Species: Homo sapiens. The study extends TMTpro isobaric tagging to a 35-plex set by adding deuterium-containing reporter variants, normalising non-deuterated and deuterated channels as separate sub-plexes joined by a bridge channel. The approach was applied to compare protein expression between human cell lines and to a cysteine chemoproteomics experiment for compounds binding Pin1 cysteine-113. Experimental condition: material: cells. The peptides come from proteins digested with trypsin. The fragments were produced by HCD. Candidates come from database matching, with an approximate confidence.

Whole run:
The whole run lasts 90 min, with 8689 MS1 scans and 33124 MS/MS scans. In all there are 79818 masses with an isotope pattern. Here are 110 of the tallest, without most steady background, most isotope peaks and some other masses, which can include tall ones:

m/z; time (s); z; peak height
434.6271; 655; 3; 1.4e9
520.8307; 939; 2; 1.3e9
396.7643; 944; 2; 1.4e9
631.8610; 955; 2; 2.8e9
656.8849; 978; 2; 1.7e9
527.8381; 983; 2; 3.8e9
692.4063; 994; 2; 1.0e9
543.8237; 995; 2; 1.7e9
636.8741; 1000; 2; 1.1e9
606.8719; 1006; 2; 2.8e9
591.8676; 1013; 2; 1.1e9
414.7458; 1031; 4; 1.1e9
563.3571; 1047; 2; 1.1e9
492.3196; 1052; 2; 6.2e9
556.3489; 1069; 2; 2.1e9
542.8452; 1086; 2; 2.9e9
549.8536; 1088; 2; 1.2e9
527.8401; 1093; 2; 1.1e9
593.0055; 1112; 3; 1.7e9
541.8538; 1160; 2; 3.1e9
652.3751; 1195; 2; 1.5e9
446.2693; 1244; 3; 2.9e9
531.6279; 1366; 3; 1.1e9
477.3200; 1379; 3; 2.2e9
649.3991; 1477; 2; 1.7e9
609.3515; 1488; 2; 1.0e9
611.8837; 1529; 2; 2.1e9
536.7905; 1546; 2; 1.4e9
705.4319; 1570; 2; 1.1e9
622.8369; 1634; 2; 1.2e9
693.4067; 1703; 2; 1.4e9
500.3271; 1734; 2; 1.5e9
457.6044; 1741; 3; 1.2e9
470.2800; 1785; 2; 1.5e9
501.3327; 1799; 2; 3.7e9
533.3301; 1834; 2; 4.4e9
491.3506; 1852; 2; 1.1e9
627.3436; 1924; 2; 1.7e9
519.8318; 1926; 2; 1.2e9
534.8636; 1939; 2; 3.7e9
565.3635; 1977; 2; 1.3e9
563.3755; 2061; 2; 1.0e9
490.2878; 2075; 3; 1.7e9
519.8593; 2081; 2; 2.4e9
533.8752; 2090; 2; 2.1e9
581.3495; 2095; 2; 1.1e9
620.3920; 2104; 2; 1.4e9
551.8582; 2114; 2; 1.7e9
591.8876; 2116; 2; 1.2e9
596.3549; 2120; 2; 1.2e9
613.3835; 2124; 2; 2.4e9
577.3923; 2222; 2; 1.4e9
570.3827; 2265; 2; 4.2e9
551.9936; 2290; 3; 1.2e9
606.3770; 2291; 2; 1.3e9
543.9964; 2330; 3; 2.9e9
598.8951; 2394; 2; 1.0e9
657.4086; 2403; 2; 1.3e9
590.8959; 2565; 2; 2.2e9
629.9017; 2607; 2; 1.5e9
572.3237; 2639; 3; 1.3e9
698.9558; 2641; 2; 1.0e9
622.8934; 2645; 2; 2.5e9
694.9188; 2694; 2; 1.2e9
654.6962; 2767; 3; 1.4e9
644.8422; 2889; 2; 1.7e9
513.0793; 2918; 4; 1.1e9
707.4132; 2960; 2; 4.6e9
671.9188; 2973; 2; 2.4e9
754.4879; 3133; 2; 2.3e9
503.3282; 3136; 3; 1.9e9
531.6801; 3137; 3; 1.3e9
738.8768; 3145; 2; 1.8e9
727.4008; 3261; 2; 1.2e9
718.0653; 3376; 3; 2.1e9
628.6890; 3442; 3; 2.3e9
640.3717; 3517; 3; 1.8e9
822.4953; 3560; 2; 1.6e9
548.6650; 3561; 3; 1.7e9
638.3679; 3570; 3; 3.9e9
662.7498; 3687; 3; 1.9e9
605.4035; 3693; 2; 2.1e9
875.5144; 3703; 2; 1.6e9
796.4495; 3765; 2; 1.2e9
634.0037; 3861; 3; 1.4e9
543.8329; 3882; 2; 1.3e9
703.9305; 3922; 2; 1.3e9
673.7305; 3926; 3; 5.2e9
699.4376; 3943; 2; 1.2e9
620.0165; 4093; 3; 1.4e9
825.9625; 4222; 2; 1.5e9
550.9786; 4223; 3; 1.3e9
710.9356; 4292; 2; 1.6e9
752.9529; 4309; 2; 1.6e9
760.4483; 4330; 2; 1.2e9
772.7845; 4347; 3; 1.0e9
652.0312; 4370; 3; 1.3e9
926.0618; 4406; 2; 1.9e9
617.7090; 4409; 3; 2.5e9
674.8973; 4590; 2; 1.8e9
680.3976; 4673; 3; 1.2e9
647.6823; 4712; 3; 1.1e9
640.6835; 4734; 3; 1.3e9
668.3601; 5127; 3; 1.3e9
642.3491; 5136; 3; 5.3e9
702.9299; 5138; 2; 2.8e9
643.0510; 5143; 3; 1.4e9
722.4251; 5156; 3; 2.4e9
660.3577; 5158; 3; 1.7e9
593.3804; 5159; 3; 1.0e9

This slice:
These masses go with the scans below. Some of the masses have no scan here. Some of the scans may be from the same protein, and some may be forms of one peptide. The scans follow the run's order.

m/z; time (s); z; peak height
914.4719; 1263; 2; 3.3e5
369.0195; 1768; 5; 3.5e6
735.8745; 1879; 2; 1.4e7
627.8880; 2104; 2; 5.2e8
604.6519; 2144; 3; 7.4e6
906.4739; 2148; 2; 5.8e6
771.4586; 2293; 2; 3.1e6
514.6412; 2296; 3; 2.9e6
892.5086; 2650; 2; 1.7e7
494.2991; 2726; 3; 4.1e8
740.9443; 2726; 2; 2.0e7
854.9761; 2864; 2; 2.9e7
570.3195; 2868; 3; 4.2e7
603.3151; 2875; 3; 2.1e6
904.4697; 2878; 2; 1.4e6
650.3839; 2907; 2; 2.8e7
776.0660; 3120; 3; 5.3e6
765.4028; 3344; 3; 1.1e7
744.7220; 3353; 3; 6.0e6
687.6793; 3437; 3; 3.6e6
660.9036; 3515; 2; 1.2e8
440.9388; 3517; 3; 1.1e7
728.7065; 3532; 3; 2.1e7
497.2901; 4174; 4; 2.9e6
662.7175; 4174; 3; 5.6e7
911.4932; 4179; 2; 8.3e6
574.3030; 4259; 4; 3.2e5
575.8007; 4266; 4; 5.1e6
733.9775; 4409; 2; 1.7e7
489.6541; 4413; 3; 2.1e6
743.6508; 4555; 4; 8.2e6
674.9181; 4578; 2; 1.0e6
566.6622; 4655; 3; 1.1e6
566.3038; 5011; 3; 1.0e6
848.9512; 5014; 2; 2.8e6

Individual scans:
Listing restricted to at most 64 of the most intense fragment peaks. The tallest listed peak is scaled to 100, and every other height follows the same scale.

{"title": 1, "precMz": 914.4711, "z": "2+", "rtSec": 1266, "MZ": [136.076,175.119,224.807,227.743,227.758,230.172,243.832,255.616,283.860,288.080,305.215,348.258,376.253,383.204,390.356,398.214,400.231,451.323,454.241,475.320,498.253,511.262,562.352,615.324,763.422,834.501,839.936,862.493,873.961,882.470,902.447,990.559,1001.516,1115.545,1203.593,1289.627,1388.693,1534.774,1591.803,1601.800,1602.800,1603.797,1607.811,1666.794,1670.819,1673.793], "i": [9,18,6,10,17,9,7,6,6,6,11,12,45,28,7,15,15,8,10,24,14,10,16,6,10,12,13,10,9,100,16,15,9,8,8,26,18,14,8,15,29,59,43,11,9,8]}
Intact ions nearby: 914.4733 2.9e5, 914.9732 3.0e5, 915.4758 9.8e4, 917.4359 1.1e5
Annotation:
175.119	y1 +R
400.231	y4 +PGA
376.253	b1 +[TMTpro]-A
475.320	b2 +V
562.352	b3 +S
763.422	b5 +SN
862.493	b6 +V
990.559	b8 +GA
383.204	y4-NH3
511.262	y5-NH3
902.447	y9-CH4SO
1001.516	y10-CH4SO
1289.627	y13-CH4SO
1388.693	y14-CH4SO
348.258	a1
834.501	a6
882.470	p-CH4SO++
136.076	imm Y
305.215	intact tag
Hits: {"[TMTpro]-AVSSNVGAYM[Oxidation]QPGAR": "firm"}
Source protein: Tuftelin-interacting protein 11 (TFIP11, Q9UBB9)

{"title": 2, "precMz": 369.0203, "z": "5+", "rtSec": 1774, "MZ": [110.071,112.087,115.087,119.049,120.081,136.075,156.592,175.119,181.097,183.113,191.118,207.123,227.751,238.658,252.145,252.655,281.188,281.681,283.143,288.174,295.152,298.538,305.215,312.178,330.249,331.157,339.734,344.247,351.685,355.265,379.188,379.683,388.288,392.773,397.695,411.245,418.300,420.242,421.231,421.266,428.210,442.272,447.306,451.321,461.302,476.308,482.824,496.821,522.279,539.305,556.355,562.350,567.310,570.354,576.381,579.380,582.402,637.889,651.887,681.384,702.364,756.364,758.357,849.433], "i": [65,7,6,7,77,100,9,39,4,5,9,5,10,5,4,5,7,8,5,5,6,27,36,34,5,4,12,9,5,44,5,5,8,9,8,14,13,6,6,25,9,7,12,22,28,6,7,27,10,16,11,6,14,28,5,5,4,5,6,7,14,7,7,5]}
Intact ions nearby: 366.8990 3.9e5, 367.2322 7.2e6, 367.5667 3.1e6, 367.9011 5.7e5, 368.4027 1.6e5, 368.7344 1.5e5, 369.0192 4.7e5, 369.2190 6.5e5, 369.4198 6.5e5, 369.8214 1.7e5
Annotation:
175.119	y1 +R
312.178	y2 +H
156.592	y2++
411.245	y3 +V
539.305	y4 +Q
702.364	y5 +Y
351.685	y5++
849.433	y6 +F
418.300	b1 +[TMTpro]-L
344.247	b3++ +LR
392.773	b4++ +P
461.302	b5++ +H
496.821	b6++ +A
570.354	b7++ +F
651.887	b8++ +Y
295.152	y2-NH3
522.279	y4-NH3
110.071	imm H
112.087	imm R-NH3
120.081	imm F
136.075	imm Y
305.215	intact tag
Hits: {"[TMTpro]-LLRPHAFYQVHR": "firm"}
Source protein: Nuclear factor of activated T-cells, cytoplasmic 1 (NFATC1, O95644)

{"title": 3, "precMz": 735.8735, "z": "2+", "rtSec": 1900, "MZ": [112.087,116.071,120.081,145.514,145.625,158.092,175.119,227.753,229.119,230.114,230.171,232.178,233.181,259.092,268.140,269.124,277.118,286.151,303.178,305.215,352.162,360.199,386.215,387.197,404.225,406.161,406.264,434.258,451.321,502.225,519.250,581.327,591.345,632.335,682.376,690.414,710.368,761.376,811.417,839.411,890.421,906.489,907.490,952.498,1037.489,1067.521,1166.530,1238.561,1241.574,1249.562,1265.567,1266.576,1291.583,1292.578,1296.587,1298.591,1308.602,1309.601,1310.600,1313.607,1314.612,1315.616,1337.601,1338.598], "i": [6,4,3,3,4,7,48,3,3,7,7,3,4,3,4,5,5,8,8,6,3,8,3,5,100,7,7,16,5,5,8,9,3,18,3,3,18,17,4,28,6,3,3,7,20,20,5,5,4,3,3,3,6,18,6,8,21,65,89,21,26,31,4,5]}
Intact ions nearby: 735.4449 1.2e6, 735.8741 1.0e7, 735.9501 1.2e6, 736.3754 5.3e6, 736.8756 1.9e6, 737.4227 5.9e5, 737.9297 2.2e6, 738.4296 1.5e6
Annotation:
175.119	y1 +R
303.178	y2 +Q
404.225	y3 +T
519.250	y4 +D
632.335	y5 +L
761.376	y6 +E
890.421	y7 +E
1037.489	y8 +F
434.258	b1 +[TMTpro]-E
581.327	b2 +F
710.368	b3 +E
839.411	b4 +E
952.498	b5 +L
1067.521	b6 +D
158.092	y1-NH3
286.151	y2-NH3
386.215	y3-H2O
387.197	y3-NH3
502.225	y4-NH3
406.264	a1
682.376	a3
811.417	a4
229.119	int LD
230.114	int TQ
259.092	int EE
277.118	int FE
406.161	int FEE
112.087	imm R-NH3
120.081	imm F
305.215	intact tag
Hits: {"[TMTpro]-EFEELDTQR": "firm"}
Source protein: Tyrosine-protein phosphatase non-receptor type 2 (PTPN2, P17706)

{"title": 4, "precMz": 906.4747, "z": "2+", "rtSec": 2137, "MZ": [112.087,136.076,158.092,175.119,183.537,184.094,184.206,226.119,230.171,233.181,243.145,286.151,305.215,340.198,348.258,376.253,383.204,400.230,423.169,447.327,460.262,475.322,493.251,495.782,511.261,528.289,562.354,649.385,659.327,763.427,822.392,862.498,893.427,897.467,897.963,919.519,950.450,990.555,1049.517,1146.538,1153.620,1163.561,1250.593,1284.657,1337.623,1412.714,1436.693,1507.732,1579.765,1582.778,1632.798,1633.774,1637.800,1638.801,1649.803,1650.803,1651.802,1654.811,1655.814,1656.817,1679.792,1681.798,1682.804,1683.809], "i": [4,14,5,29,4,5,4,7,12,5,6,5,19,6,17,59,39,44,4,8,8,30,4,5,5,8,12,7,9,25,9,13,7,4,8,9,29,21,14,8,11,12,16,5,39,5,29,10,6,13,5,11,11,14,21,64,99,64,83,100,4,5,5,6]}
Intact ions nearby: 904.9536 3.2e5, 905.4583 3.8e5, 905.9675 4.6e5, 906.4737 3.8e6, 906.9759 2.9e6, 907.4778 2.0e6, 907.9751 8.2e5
Against scan 1, the neutral mass is about 15.99 Da lighter. Recurring here: scan 1's b1, b2, b3, b5, b6, b8, y1 and y4.
Annotation:
175.119	y1 +R
400.230	y4 +PGA
528.289	y5 +Q
659.327	y6 +M
822.392	y7 +Y
893.427	y8 +A
950.450	y9 +G
1049.517	y10 +V
1163.561	y11 +N
1250.593	y12 +S
1337.623	y13 +S
1436.693	y14 +V
376.253	b1 +[TMTpro]-A
475.322	b2 +V
562.354	b3 +S
649.385	b4 +S
763.427	b5 +N
862.498	b6 +V
919.519	b7 +G
990.555	b8 +A
1153.620	b9 +Y
1284.657	b10 +M
1412.714	b11 +Q
158.092	y1-NH3
286.151	y3-NH3
383.204	y4-NH3
511.261	y5-NH3
1146.538	y11-NH3
348.258	a1
447.327	a2
897.467	p-H2O++
897.963	p-NH3++
226.119	int QP
423.169	int YMQ
112.087	imm R-NH3
136.076	imm Y
305.215	intact tag
Hits: {"[TMTpro]-AVSSNVGAYMQPGAR": "firm"}
Source protein: Tuftelin-interacting protein 11 (TFIP11, Q9UBB9)

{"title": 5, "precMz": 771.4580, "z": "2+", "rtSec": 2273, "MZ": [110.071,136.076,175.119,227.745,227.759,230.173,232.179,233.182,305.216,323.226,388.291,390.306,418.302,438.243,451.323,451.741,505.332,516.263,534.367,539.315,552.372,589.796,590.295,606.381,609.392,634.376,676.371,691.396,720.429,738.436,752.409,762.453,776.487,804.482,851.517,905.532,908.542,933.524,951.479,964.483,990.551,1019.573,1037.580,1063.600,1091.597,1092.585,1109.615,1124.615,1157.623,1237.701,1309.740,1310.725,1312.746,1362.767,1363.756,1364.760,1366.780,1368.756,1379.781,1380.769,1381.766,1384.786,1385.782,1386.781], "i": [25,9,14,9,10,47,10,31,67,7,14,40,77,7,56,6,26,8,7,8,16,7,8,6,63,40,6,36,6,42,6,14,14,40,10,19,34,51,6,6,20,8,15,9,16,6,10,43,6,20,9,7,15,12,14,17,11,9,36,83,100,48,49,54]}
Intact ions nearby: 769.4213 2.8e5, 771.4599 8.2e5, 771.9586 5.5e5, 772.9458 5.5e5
Annotation:
451.323	y1 +K[TMTpro]
552.372	y2 +T
609.392	y3 +G
738.436	y4 +E
851.517	y5 +L
908.542	y6 +G
1037.580	y7 +E
1124.615	y8 +S
418.302	b1 +[TMTpro]-L
505.332	b2 +S
634.376	b3 +E
691.396	b4 +G
804.482	b5 +L
933.524	b6 +E
990.551	b7 +G
1091.597	b8 +T
720.429	y4-H2O
1019.573	y7-H2O
390.306	a1
606.381	a3
776.487	a5
905.532	a6
1063.600	a8
762.453	p-H2O++
305.216	intact tag
Hits: {"[TMTpro]-LSEGLEGTK[TMTpro]": "firm"}
Source protein: Nondiscriminating glutamyl-tRNA synthetase EARS2, mitochondrial (EARS2, Q5JPH6)

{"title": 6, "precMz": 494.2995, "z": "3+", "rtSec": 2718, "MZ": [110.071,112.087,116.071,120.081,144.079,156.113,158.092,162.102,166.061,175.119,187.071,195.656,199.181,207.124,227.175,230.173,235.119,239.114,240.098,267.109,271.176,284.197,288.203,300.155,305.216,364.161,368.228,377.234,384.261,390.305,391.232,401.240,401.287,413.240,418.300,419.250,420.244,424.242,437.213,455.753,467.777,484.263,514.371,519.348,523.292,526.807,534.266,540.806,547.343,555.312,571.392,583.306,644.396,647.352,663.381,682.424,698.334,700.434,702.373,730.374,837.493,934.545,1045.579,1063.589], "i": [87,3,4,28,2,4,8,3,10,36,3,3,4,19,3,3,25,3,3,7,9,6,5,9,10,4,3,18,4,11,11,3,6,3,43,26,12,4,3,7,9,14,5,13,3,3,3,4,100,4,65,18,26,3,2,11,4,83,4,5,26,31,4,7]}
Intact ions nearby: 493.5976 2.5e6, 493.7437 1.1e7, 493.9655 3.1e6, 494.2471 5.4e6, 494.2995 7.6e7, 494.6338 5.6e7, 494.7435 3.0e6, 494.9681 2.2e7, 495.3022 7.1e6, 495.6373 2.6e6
Annotation:
175.119	y1 +R
288.203	y2 +L
401.287	y3 +L
514.371	y4 +L
571.392	y5 +G
700.434	y6 +E
837.493	y7 +H
419.250	y7++
934.545	y8 +P
467.777	y8++
1063.589	y9 +E
418.300	b1 +[TMTpro]-L
547.343	b2 +E
644.396	b3 +P
391.232	b4++ +H
455.753	b5++ +E
484.263	b6++ +G
540.806	b7++ +L
158.092	y1-NH3
271.176	y2-NH3
384.261	y3-NH3
682.424	y6-H2O
1045.579	y9-H2O
523.292	y9-H2O++
390.305	a1
519.348	a2
187.071	int EG
199.181	int LL-CO
207.124	int PH-CO
227.175	int LL
235.119	int PH
239.114	int HE-CO
267.109	int HE
284.197	int GLL
300.155	int EGL
364.161	int EPH
413.240	int EGLL
437.213	int HEGL
534.266	int PHEGL
647.352	int PHEGLL
110.071	imm H
112.087	imm R-NH3
305.216	intact tag
Hits: {"[TMTpro]-LEPHEGLLLR": "firm"}
Source protein: Amino acid transporter heavy chain SLC3A2 (SLC3A2, P08195)

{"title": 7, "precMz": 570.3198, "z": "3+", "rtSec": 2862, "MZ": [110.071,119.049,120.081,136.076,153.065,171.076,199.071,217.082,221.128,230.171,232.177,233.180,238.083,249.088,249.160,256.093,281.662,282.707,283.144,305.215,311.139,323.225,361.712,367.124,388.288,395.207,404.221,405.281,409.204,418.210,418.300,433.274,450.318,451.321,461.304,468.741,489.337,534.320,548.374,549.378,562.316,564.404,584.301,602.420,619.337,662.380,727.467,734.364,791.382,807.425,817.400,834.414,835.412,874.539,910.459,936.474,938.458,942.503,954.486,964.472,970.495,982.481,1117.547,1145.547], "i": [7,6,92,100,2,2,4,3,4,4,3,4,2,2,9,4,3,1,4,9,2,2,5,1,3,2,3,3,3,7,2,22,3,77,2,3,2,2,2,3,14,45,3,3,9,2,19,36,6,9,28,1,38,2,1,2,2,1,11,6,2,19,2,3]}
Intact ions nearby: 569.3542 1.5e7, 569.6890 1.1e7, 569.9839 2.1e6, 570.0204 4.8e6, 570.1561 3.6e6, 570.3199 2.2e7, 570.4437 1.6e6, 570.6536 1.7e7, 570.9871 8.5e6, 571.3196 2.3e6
Annotation:
451.321	y1 +K[TMTpro]
564.404	y2 +I
282.707	y2++
727.467	y3 +Y
874.539	y4 +F
433.274	b1 +[TMTpro]-Q
562.316	b2 +E
619.337	b3 +G
734.364	b4 +D
835.412	b5 +T
982.481	b6 +F
1145.547	b7 +Y
817.400	b5-H2O
964.472	b6-H2O
405.281	a1
534.320	a2
954.486	a6
1117.547	a7
199.071	int DT-H2O
217.082	int DT
283.144	int FY-CO
311.139	int FY
120.081	imm F
136.076	imm Y
305.215	intact tag
Hits: {"[TMTpro]-QEGDTFYIK[TMTpro]": "firm"}
Source protein: Cellular retinoic acid-binding protein 2 (CRABP2, P29373)

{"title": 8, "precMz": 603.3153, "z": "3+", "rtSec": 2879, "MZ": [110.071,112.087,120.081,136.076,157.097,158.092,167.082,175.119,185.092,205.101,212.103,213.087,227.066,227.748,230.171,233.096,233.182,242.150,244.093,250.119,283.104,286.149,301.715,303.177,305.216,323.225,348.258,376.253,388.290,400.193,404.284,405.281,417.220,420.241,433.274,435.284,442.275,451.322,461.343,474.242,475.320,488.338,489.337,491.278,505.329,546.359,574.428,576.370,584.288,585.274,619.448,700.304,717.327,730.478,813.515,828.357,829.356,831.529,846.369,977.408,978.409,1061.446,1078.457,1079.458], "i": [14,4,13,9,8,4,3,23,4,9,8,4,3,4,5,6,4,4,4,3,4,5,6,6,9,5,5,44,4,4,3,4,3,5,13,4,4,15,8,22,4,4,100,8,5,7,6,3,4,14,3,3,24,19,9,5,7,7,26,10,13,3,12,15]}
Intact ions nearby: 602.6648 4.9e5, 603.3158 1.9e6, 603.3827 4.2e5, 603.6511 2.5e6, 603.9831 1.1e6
Annotation:
175.119	y1 +R
303.177	y2 +Q
417.220	y3 +N
474.242	y4 +G
717.327	y6 +DQ
846.369	y7 +E
977.408	y8 +M
1078.457	y9 +T
376.253	b1 +[TMTpro]-A
489.337	b2 +L
730.478	b4 +LQ
831.529	b5 +T
158.092	y1-NH3
286.149	y2-NH3
400.193	y3-NH3
585.274	y5-NH3
700.304	y6-NH3
828.357	y7-H2O
813.515	b5-H2O
348.258	a1
461.343	a2
574.428	a3
205.101	int TM-CO
233.096	int TM
242.150	int LQ
244.093	int DQ
112.087	imm R-NH3
305.216	intact tag
1079.458	y9 isotope
Hits: {"[TMTpro]-ALLQTMEDQGNQR": "firm"}
Source protein: Importin-5 (IPO5, O00410)

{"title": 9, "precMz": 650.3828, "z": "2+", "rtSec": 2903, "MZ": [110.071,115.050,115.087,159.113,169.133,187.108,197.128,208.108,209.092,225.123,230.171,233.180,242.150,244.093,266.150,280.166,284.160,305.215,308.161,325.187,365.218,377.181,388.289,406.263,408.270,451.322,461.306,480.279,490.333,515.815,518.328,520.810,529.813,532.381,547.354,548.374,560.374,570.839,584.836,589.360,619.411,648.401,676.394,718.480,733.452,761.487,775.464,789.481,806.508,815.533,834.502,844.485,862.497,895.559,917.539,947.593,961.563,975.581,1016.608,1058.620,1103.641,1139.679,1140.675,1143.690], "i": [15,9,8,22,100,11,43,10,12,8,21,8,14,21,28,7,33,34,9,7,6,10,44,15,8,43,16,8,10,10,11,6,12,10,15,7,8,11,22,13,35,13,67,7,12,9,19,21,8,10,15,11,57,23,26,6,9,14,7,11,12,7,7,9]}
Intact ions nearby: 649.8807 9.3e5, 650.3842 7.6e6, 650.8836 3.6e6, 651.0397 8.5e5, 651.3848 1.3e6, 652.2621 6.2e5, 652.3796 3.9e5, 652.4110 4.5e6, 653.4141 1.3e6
Annotation: nothing assigned
Hits: not identified

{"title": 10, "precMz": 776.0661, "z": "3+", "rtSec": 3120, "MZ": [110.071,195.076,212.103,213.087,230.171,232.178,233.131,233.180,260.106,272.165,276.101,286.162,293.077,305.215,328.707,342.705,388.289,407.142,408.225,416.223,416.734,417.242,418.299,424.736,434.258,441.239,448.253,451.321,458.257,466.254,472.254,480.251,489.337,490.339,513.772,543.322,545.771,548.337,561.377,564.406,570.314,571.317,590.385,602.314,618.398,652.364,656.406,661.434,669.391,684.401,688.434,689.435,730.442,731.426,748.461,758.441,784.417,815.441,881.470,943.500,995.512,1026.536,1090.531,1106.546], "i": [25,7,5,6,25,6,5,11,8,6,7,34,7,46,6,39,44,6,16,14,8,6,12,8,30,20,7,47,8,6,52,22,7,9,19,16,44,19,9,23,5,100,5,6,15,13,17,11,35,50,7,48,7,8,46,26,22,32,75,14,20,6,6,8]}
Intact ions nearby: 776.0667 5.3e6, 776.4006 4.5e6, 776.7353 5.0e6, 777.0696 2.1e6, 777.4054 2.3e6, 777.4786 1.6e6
Annotation:
451.321	y1 +K[TMTpro]
669.391	y2 +W[Dioxidation]
784.417	y3 +D
881.470	y4 +P
441.239	y4++
995.512	y5 +N
434.258	b1 +[TMTpro]-E
571.317	b2 +H
286.162	b2++
684.401	b3 +I
342.705	b3++
815.441	b4 +M
408.225	b4++
943.500	b5 +Q
472.254	b5++
1090.531	b6 +M[Oxidation]
545.771	b6++
602.314	b7++ +L
652.364	y2-NH3
1106.546	y6-NH3
1026.536	b6-CH4SO
543.322	a2
656.406	a3
212.103	int NP
213.087	int PD
260.106	int MQ
276.101	int QM[Oxidation]
407.142	int MQM[Oxidation]
110.071	imm H
305.215	intact tag
Hits: {"[TMTpro]-EHIMQM[Oxidation]LQNPDW[Dioxidation]K[TMTpro]": "good"}
Source protein: Importin-5 (IPO5, O00410)

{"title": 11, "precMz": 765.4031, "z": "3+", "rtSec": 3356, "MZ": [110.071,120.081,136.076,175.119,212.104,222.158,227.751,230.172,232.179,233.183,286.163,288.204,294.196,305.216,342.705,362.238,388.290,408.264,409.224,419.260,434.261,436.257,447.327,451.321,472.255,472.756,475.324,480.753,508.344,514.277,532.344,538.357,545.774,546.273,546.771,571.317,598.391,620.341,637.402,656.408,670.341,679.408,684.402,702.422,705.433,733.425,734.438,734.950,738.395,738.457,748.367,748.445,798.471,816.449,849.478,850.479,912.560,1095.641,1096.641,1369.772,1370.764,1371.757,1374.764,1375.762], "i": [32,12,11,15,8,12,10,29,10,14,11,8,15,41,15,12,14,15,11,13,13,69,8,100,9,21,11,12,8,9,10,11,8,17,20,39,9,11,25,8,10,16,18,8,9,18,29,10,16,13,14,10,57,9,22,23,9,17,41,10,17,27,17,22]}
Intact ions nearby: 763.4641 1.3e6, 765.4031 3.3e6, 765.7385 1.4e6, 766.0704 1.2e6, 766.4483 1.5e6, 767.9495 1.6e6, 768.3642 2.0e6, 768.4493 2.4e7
Relative to scan 10, the neutral mass is about 31.99 Da lighter. Shared peaks include scan 10's b1, b2, b2++, b3, b3++, b5++, b6++ and y1. Moved by the same mass: scan 10's y2 to 637.402, y4 to 849.478.
Annotation:
451.321	y1 +K[TMTpro]
637.402	y2 +W
849.478	y4 +PD
434.261	b1 +[TMTpro]-E
571.317	b2 +H
286.163	b2++
684.402	b3 +I
342.705	b3++
472.255	b5++ +MQ
545.774	b6++ +M[Oxidation]
656.408	a3
110.071	imm H
305.216	intact tag
850.479	y4 isotope
Hits: {"[TMTpro]-EHIMQM[Oxidation]LQNPDWK[TMTpro]": "good"}
Source protein: Importin-5 (IPO5, O00410)

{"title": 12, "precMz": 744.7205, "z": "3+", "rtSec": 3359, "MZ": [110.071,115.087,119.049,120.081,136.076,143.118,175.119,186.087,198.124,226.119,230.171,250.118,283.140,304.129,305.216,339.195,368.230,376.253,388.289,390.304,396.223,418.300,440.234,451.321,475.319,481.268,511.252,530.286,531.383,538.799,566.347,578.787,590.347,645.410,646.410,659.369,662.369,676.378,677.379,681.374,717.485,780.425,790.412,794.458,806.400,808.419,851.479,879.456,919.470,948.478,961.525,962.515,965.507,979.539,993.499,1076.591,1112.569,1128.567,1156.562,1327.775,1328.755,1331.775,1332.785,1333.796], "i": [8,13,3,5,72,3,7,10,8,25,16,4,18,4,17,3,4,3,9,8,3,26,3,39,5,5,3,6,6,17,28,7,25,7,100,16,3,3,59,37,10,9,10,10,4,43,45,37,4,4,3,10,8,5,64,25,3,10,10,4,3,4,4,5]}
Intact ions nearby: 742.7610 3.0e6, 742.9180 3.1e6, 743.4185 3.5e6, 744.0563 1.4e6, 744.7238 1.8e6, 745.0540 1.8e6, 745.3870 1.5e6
Annotation:
451.321	y1 +K[TMTpro]
566.347	y2 +D
681.374	y3 +D
794.458	y4 +L
851.479	y5 +G
979.539	y6 +Q
1076.591	y7 +P
538.799	y7++
418.300	b1 +[TMTpro]-L
475.319	b2 +G
590.347	b3 +D
677.379	b4 +S
808.419	b5 +M
879.456	b6 +A
993.499	b7 +N
1156.562	b8 +Y
961.525	y6-H2O
962.515	y6-NH3
481.268	y6-H2O++
530.286	y7-NH3++
659.369	b4-H2O
790.412	b5-H2O
390.304	a1
780.425	a5
965.507	a7
1128.567	a8
186.087	int AN
198.124	int PQ-CO
226.119	int PQ
283.140	int PQG
396.223	int PQGL
511.252	int PQGLD
136.076	imm Y
305.216	intact tag
Hits: {"[TMTpro]-LGDSMANYPQGLDDK[TMTpro]": "firm"}
Source protein: Neuritin (NRN1, Q9NPD7)

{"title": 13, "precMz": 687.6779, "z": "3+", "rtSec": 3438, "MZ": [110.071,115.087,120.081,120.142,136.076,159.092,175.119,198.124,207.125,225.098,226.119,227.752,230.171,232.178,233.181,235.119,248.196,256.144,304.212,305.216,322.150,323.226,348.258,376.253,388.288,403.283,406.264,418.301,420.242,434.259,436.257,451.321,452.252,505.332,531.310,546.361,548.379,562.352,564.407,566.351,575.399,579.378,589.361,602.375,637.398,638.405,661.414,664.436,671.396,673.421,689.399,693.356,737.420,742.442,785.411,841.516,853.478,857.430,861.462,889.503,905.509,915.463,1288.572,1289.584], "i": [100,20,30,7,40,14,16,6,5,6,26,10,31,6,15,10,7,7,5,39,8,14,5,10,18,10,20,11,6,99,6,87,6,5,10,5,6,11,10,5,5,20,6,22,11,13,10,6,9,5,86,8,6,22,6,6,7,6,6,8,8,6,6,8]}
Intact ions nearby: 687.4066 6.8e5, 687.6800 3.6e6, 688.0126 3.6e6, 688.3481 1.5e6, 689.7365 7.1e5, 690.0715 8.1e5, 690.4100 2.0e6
Annotation: nothing assigned
Hits: unknown

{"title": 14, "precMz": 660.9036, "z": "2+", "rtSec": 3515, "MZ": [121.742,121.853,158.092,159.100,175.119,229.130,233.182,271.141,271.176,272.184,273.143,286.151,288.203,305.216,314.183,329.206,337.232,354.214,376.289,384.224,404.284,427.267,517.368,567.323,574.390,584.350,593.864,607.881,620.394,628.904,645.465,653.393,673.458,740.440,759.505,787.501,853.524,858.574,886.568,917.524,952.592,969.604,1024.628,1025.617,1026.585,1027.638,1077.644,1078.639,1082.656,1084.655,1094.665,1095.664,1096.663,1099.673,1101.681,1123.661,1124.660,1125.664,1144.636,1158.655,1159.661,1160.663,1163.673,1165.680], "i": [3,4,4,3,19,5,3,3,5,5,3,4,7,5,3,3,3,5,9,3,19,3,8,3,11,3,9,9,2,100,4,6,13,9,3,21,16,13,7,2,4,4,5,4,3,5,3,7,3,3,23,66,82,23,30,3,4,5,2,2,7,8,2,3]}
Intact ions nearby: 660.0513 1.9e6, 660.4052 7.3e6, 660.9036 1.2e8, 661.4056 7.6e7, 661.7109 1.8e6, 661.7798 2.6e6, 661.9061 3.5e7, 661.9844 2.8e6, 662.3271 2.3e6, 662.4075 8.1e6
Annotation:
175.119	y1 +R
288.203	y2 +L
917.524	y8
404.284	b1 +[TMTpro]-V
517.368	b2 +L
574.390	b3 +G
673.458	b4 +V
787.501	b5 +N
886.568	b6 +V
158.092	y1-NH3
271.176	y2-NH3
584.350	y5-CH4SO
740.440	y7-CH4SO
853.524	y8-CH4SO
969.604	b7-CH4SO
376.289	a1
645.465	a4
759.505	a5
858.574	a6
628.904	p-CH4SO++
305.216	intact tag
Hits: {"[TMTpro]-VLGVNVM[Oxidation]LR": "firm"}
Source protein: Cellular retinoic acid-binding protein 2 (CRABP2, P29373)

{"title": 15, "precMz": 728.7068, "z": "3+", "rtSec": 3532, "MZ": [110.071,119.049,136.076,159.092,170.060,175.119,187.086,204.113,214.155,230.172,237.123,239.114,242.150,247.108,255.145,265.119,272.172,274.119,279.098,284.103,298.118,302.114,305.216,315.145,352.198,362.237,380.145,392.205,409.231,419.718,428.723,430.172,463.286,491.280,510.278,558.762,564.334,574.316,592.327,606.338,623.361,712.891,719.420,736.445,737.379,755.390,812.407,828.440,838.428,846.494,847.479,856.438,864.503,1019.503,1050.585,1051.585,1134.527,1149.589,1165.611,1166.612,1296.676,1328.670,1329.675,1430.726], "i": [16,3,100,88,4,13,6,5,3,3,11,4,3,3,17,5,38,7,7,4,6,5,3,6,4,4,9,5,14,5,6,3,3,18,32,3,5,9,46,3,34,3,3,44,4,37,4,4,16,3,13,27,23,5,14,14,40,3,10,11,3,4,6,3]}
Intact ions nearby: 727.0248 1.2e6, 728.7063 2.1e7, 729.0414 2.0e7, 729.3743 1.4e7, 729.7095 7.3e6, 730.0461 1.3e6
Annotation:
175.119	y1 +R
272.172	y2 +P
409.231	y3 +H
510.278	y4 +T
623.361	y5 +I
736.445	y6 +L
864.503	y7 +Q
1050.585	y8 +W
1165.611	y9 +D
1328.670	y10 +Y
362.237	b1 +[TMTpro]-G
491.280	b2 +E
592.327	b3 +T
755.390	b4 +Y
856.438	b5 +T
1019.503	b6 +Y
1134.527	b7 +D
255.145	y2-NH3
392.205	y3-NH3
606.338	y5-NH3
719.420	y6-NH3
846.494	y7-H2O
847.479	y7-NH3
574.316	b3-H2O
737.379	b4-H2O
838.428	b5-H2O
463.286	a2
564.334	a3
828.440	a5
214.155	int QL-CO
237.123	int TY-CO
239.114	int TH
242.150	int QL
247.108	int TY-H2O
265.119	int TY
274.119	int DW-CO
279.098	int YD
302.114	int DW
315.145	int WQ
352.198	int ITH
380.145	int TYD
430.172	int DWQ
110.071	imm H
136.076	imm Y
159.092	imm W
305.216	intact tag
1051.585	y8 isotope
1166.612	y9 isotope
Hits: {"[TMTpro]-GETYTYDWQLITHPR": "firm"}
Source protein: Dyslexia-associated protein KIAA0319-like protein (KIAA0319L, Q8IZA0)

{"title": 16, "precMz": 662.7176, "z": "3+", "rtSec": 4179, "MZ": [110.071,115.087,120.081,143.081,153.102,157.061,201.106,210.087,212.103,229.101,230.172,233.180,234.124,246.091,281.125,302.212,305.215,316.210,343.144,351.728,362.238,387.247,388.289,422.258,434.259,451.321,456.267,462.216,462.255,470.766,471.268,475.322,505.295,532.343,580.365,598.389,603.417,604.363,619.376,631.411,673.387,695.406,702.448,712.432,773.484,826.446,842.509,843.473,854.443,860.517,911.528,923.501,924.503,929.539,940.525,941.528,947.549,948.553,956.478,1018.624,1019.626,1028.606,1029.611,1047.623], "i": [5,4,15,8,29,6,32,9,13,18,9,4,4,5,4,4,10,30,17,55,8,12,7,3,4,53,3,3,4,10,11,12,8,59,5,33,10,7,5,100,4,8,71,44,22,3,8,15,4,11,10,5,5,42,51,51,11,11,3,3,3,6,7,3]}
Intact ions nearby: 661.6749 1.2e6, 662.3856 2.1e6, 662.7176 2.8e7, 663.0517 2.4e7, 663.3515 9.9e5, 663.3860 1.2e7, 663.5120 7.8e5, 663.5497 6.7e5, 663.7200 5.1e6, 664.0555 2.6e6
Annotation:
451.321	y1 +K[TMTpro]
598.389	y2 +F
712.432	y3 +N
843.473	y4 +M
940.525	y5 +P
470.766	y5++
362.238	b1 +[TMTpro]-G
475.322	b2 +I
532.343	b3 +G
631.411	b4 +V
702.448	b5 +A
773.484	b6 +A
860.517	b7 +S
947.549	b8 +S
695.406	y3-NH3
826.446	y4-NH3
923.501	y5-NH3
462.255	y5-NH3++
842.509	b7-H2O
929.539	b8-H2O
1028.606	b9-H2O
603.417	a4
115.087	int AA-CO
143.081	int AA
201.106	int PM-CO
229.101	int PM
246.091	int MN
343.144	int PMN
120.081	imm F
305.215	intact tag
471.268	y5++ isotope
924.503	y5-NH3 isotope
941.528	y5 isotope
948.553	b8 isotope
1029.611	b9-H2O isotope
Hits: {"[TMTpro]-GIGVAASSVPMNFK[TMTpro]": "firm"}
Source protein: Tuftelin-interacting protein 11 (TFIP11, Q9UBB9)

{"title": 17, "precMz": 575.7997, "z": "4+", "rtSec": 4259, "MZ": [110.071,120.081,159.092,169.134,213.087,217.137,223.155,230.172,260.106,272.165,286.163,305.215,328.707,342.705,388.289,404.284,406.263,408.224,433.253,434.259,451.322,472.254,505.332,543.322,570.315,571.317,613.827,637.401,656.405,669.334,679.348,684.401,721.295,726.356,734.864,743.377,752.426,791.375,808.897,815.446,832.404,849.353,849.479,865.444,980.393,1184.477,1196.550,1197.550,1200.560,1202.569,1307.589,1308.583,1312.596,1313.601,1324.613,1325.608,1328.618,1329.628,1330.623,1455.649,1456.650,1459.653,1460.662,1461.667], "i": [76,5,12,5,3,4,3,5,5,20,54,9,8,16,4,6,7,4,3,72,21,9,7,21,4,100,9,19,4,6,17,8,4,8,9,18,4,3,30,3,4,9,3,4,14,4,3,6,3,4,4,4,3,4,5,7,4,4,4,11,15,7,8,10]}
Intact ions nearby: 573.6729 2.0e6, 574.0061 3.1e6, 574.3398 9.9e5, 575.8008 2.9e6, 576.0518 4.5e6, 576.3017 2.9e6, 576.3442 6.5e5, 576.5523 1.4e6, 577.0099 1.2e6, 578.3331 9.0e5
Annotation: nothing assigned
Hits: no reliable match

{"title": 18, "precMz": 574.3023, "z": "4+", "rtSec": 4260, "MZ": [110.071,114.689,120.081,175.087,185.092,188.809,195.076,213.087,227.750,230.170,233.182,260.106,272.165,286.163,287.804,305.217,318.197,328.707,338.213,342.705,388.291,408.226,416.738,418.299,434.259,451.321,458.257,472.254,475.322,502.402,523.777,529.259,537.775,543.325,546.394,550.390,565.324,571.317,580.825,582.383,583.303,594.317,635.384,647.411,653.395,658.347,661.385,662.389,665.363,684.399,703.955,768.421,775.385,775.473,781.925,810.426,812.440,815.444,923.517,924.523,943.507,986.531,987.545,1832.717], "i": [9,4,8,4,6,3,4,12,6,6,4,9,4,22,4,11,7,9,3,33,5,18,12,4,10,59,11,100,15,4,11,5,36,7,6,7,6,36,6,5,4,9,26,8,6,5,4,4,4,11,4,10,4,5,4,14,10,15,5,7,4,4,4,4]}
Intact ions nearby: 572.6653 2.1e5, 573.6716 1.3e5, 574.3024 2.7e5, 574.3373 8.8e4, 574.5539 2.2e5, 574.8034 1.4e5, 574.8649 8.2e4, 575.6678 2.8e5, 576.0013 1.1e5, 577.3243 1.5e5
The same neutral mass as scan 11, in a different charge state, but 15 min later. A modification may sit on another residue here, which would move the fragments between the two sites. Shared peaks include that scan's b1, b2, b2++, b3, b3++, b5++ and y1.
Annotation:
451.321	y1 +K[TMTpro]
653.395	y2 +W[Oxidation]
768.421	y3 +D
434.259	b1 +[TMTpro]-E
571.317	b2 +H
286.163	b2++
684.399	b3 +I
342.705	b3++
815.444	b4 +M
408.226	b4++
943.507	b5 +Q
472.254	b5++
537.775	b6++ +M
594.317	b7++ +L
658.347	b8++ +Q
635.384	y2-H2O
529.259	b6-NH3++
543.325	a2
185.092	int PD-CO
213.087	int PD
260.106	int MQ
110.071	imm H
305.217	intact tag
Hits: {"[TMTpro]-EHIMQMLQNPDW[Oxidation]K[TMTpro]": "good"}
Source protein: Importin-5 (IPO5, O00410)

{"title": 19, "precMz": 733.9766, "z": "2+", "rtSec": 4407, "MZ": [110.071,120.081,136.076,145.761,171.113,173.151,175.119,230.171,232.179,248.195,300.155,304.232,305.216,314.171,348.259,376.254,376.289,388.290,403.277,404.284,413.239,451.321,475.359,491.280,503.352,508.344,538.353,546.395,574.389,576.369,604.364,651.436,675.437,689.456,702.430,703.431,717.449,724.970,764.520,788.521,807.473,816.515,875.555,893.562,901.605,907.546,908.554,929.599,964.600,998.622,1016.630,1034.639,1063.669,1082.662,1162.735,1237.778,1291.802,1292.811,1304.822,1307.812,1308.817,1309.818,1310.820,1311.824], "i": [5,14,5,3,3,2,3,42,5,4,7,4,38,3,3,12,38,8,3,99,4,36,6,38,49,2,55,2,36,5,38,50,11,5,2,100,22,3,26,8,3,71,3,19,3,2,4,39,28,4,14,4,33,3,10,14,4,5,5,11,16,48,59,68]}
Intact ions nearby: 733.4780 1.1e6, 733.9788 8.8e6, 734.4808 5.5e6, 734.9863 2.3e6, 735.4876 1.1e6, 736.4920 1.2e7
Annotation:
451.321	y1 +K[TMTpro]
538.353	y2 +S
651.436	y3 +L
764.520	y4 +I
893.562	y5 +E
964.600	y6 +A
1063.669	y7 +V
404.284	b1 +[TMTpro]-V
503.352	b2 +V
574.389	b3 +A
703.431	b4 +E
816.515	b5 +I
929.599	b6 +L
1016.630	b7 +S
875.555	y5-H2O
998.622	b7-H2O
376.289	a1
475.359	a2
546.395	a3
675.437	a4
788.521	a5
901.605	a6
724.970	p-H2O++
171.113	int VA
300.155	int VAE
314.171	int AEI
413.239	int VAEI
305.216	intact tag
Hits: {"[TMTpro]-VVAEILSK[TMTpro]": "firm"}
Source protein: Endophilin-A3 (SH3GL3, Q99963)

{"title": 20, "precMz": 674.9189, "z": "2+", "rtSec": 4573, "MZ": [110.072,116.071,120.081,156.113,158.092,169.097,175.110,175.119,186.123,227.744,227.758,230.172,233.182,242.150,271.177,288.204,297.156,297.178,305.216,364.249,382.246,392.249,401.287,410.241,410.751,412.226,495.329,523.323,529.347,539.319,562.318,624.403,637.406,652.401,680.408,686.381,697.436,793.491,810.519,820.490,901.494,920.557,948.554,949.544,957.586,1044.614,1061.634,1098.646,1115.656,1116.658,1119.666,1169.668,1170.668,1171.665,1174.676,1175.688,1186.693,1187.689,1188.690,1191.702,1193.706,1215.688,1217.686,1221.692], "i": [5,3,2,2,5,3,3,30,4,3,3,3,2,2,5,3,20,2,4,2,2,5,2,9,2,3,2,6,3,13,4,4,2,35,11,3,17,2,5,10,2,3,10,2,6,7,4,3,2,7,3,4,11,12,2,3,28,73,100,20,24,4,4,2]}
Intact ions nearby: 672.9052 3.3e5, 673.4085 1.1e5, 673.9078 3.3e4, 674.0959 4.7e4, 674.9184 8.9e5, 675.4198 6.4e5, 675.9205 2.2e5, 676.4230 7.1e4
Annotation:
175.119	y1 +R
288.204	y2 +L
401.287	y3 +L
529.347	y4 +Q
697.436	y6 +PA
810.519	y7 +L
957.586	y8 +F
392.249	b1 +[TMTpro]-S
539.319	b2 +F
652.401	b3 +L
820.490	b5 +PA
948.554	b6 +Q
1061.634	b7 +L
158.092	y1-NH3
271.177	y2-NH3
680.408	y6-NH3
793.491	y7-NH3
1044.614	b7-NH3
364.249	a1
624.403	a3
920.557	a6
297.156	int PAQ
410.241	int LPAQ
523.323	int PAQLL
120.081	imm F
305.216	intact tag
Hits: {"[TMTpro]-SFLPAQLLR": "firm"}
Source protein: Amino acid transporter heavy chain SLC3A2 (SLC3A2, P08195)

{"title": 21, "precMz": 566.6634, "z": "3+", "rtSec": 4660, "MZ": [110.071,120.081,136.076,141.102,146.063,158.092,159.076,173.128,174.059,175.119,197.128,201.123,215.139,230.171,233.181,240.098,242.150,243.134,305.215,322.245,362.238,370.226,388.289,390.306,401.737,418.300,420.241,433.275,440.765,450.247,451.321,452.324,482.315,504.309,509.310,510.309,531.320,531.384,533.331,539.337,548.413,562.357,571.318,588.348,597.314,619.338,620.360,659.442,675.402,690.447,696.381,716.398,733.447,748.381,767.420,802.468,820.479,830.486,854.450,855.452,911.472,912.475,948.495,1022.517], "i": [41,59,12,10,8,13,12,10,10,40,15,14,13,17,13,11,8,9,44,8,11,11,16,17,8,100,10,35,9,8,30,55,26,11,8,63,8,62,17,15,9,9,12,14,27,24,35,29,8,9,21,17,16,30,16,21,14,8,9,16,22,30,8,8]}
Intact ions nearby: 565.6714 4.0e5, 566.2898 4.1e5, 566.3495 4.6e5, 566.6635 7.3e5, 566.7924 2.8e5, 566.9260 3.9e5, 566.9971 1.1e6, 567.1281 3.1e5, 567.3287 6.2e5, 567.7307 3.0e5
Annotation:
175.119	y1 +R
450.247	y3 +QF
597.314	y4 +F
696.381	y5 +V
767.420	y6 +A
854.450	y7 +S
911.472	y8 +G
418.300	b1 +[TMTpro]-L
531.384	b2 +L
659.442	b3 +Q
158.092	y1-NH3
390.306	a1
120.081	imm F
305.215	intact tag
Hits: {"[TMTpro]-LLQQGSAVFQFR": "firm"}
Source protein: Dolichol kinase (DOLK, Q9UPQ8)

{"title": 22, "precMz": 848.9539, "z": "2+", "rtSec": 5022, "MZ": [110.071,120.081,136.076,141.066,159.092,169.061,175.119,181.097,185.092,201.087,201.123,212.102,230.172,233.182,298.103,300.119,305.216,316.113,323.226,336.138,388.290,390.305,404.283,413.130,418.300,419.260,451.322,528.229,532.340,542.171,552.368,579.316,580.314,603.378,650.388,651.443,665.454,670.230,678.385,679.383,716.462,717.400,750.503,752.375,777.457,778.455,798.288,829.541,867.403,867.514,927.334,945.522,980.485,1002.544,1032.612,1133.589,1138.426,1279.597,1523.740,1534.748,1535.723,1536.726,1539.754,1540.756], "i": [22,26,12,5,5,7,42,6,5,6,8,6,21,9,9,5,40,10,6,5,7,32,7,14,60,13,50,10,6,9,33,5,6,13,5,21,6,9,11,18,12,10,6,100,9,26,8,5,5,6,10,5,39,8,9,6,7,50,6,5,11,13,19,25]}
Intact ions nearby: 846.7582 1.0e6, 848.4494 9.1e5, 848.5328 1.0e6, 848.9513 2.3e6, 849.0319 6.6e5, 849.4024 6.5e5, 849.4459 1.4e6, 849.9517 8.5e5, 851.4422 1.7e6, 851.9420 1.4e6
Annotation:
175.119	y1 +R
752.375	y6
867.403	y7 +D
980.485	y8 +L
1279.597	y11 +PSD
418.300	b1 +[TMTpro]-L
945.522	b6
1002.544	b7 +G
1133.589	b8 +M
390.305	a1
300.119	int PSD
336.138	int GMF
528.229	int PSDLD
120.081	imm F
305.216	intact tag
Hits: {"[TMTpro]-LPSDLDGMFIER": "firm"}
Source protein: Forkhead box protein O1 (FOXO1, Q12778)

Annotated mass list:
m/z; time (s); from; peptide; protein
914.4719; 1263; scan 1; [TMTpro]-AVSSNVGAYM[Oxidation]QPGAR; TFIP11
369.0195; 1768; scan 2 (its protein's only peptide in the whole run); [TMTpro]-LLRPHAFYQVHR; NFATC1 (rests on one peptide)
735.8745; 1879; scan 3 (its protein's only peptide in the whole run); [TMTpro]-EFEELDTQR; PTPN2 (rests on one peptide)
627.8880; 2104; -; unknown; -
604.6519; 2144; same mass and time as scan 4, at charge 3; [TMTpro]-AVSSNVGAYMQPGAR; TFIP11
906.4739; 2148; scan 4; [TMTpro]-AVSSNVGAYMQPGAR; TFIP11
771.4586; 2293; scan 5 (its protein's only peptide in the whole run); [TMTpro]-LSEGLEGTK[TMTpro]; EARS2 (rests on one peptide)
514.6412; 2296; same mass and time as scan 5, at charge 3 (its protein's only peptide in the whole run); [TMTpro]-LSEGLEGTK[TMTpro]; EARS2 (rests on one peptide)
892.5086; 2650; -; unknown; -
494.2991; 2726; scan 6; [TMTpro]-LEPHEGLLLR; SLC3A2
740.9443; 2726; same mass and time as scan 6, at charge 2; [TMTpro]-LEPHEGLLLR; SLC3A2
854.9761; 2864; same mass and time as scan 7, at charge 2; [TMTpro]-QEGDTFYIK[TMTpro]; CRABP2
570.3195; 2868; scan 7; [TMTpro]-QEGDTFYIK[TMTpro]; CRABP2
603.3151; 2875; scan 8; [TMTpro]-ALLQTMEDQGNQR; IPO5
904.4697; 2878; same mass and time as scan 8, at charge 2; [TMTpro]-ALLQTMEDQGNQR; IPO5
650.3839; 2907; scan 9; unknown; -
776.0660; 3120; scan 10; [TMTpro]-EHIMQM[Oxidation]LQNPDW[Dioxidation]K[TMTpro]; IPO5
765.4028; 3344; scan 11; [TMTpro]-EHIMQM[Oxidation]LQNPDWK[TMTpro]; IPO5
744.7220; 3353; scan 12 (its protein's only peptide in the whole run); [TMTpro]-LGDSMANYPQGLDDK[TMTpro]; NRN1 (rests on one peptide)
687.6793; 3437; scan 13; unknown; -
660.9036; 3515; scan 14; [TMTpro]-VLGVNVM[Oxidation]LR; CRABP2
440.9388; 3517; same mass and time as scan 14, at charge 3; [TMTpro]-VLGVNVM[Oxidation]LR; CRABP2
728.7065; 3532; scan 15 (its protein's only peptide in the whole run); [TMTpro]-GETYTYDWQLITHPR; KIAA0319L (rests on one peptide)
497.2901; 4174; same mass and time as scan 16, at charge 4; [TMTpro]-GIGVAASSVPMNFK[TMTpro]; TFIP11
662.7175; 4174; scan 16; [TMTpro]-GIGVAASSVPMNFK[TMTpro]; TFIP11
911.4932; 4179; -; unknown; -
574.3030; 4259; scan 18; [TMTpro]-EHIMQMLQNPDW[Oxidation]K[TMTpro]; IPO5
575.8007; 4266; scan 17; unknown; -
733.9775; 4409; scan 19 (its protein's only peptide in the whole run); [TMTpro]-VVAEILSK[TMTpro]; SH3GL3 (rests on one peptide)
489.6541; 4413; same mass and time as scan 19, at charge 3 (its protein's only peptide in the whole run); [TMTpro]-VVAEILSK[TMTpro]; SH3GL3 (rests on one peptide)
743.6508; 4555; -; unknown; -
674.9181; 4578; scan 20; [TMTpro]-SFLPAQLLR; SLC3A2
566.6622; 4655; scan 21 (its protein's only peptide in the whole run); [TMTpro]-LLQQGSAVFQFR; DOLK (rests on one peptide)
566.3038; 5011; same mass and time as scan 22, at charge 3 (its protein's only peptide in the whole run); [TMTpro]-LPSDLDGMFIER; FOXO1 (rests on one peptide)
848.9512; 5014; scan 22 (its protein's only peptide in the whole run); [TMTpro]-LPSDLDGMFIER; FOXO1 (rests on one peptide)

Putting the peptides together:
- Scans 1, 4 and 16: 2 peptides of Tuftelin-interacting protein 11 (TFIP11, Q9UBB9). These scans cover residues 714-728 and 761-774 of its 837 residues.
- Scans 6 and 20: 2 peptides of Amino acid transporter heavy chain SLC3A2 (SLC3A2, P08195). These scans cover residues 443-451 and 616-625 of its 630 residues.
- Scans 7 and 14: 2 peptides of Cellular retinoic acid-binding protein 2 (CRABP2, P29373). These scans cover residues 22-30 and 46-54 of its 138 residues.
- Scans 8, 10, 11 and 18: 2 peptides of Importin-5 (IPO5, O00410). These scans cover residues 361-373 and 445-457 of its 1097 residues.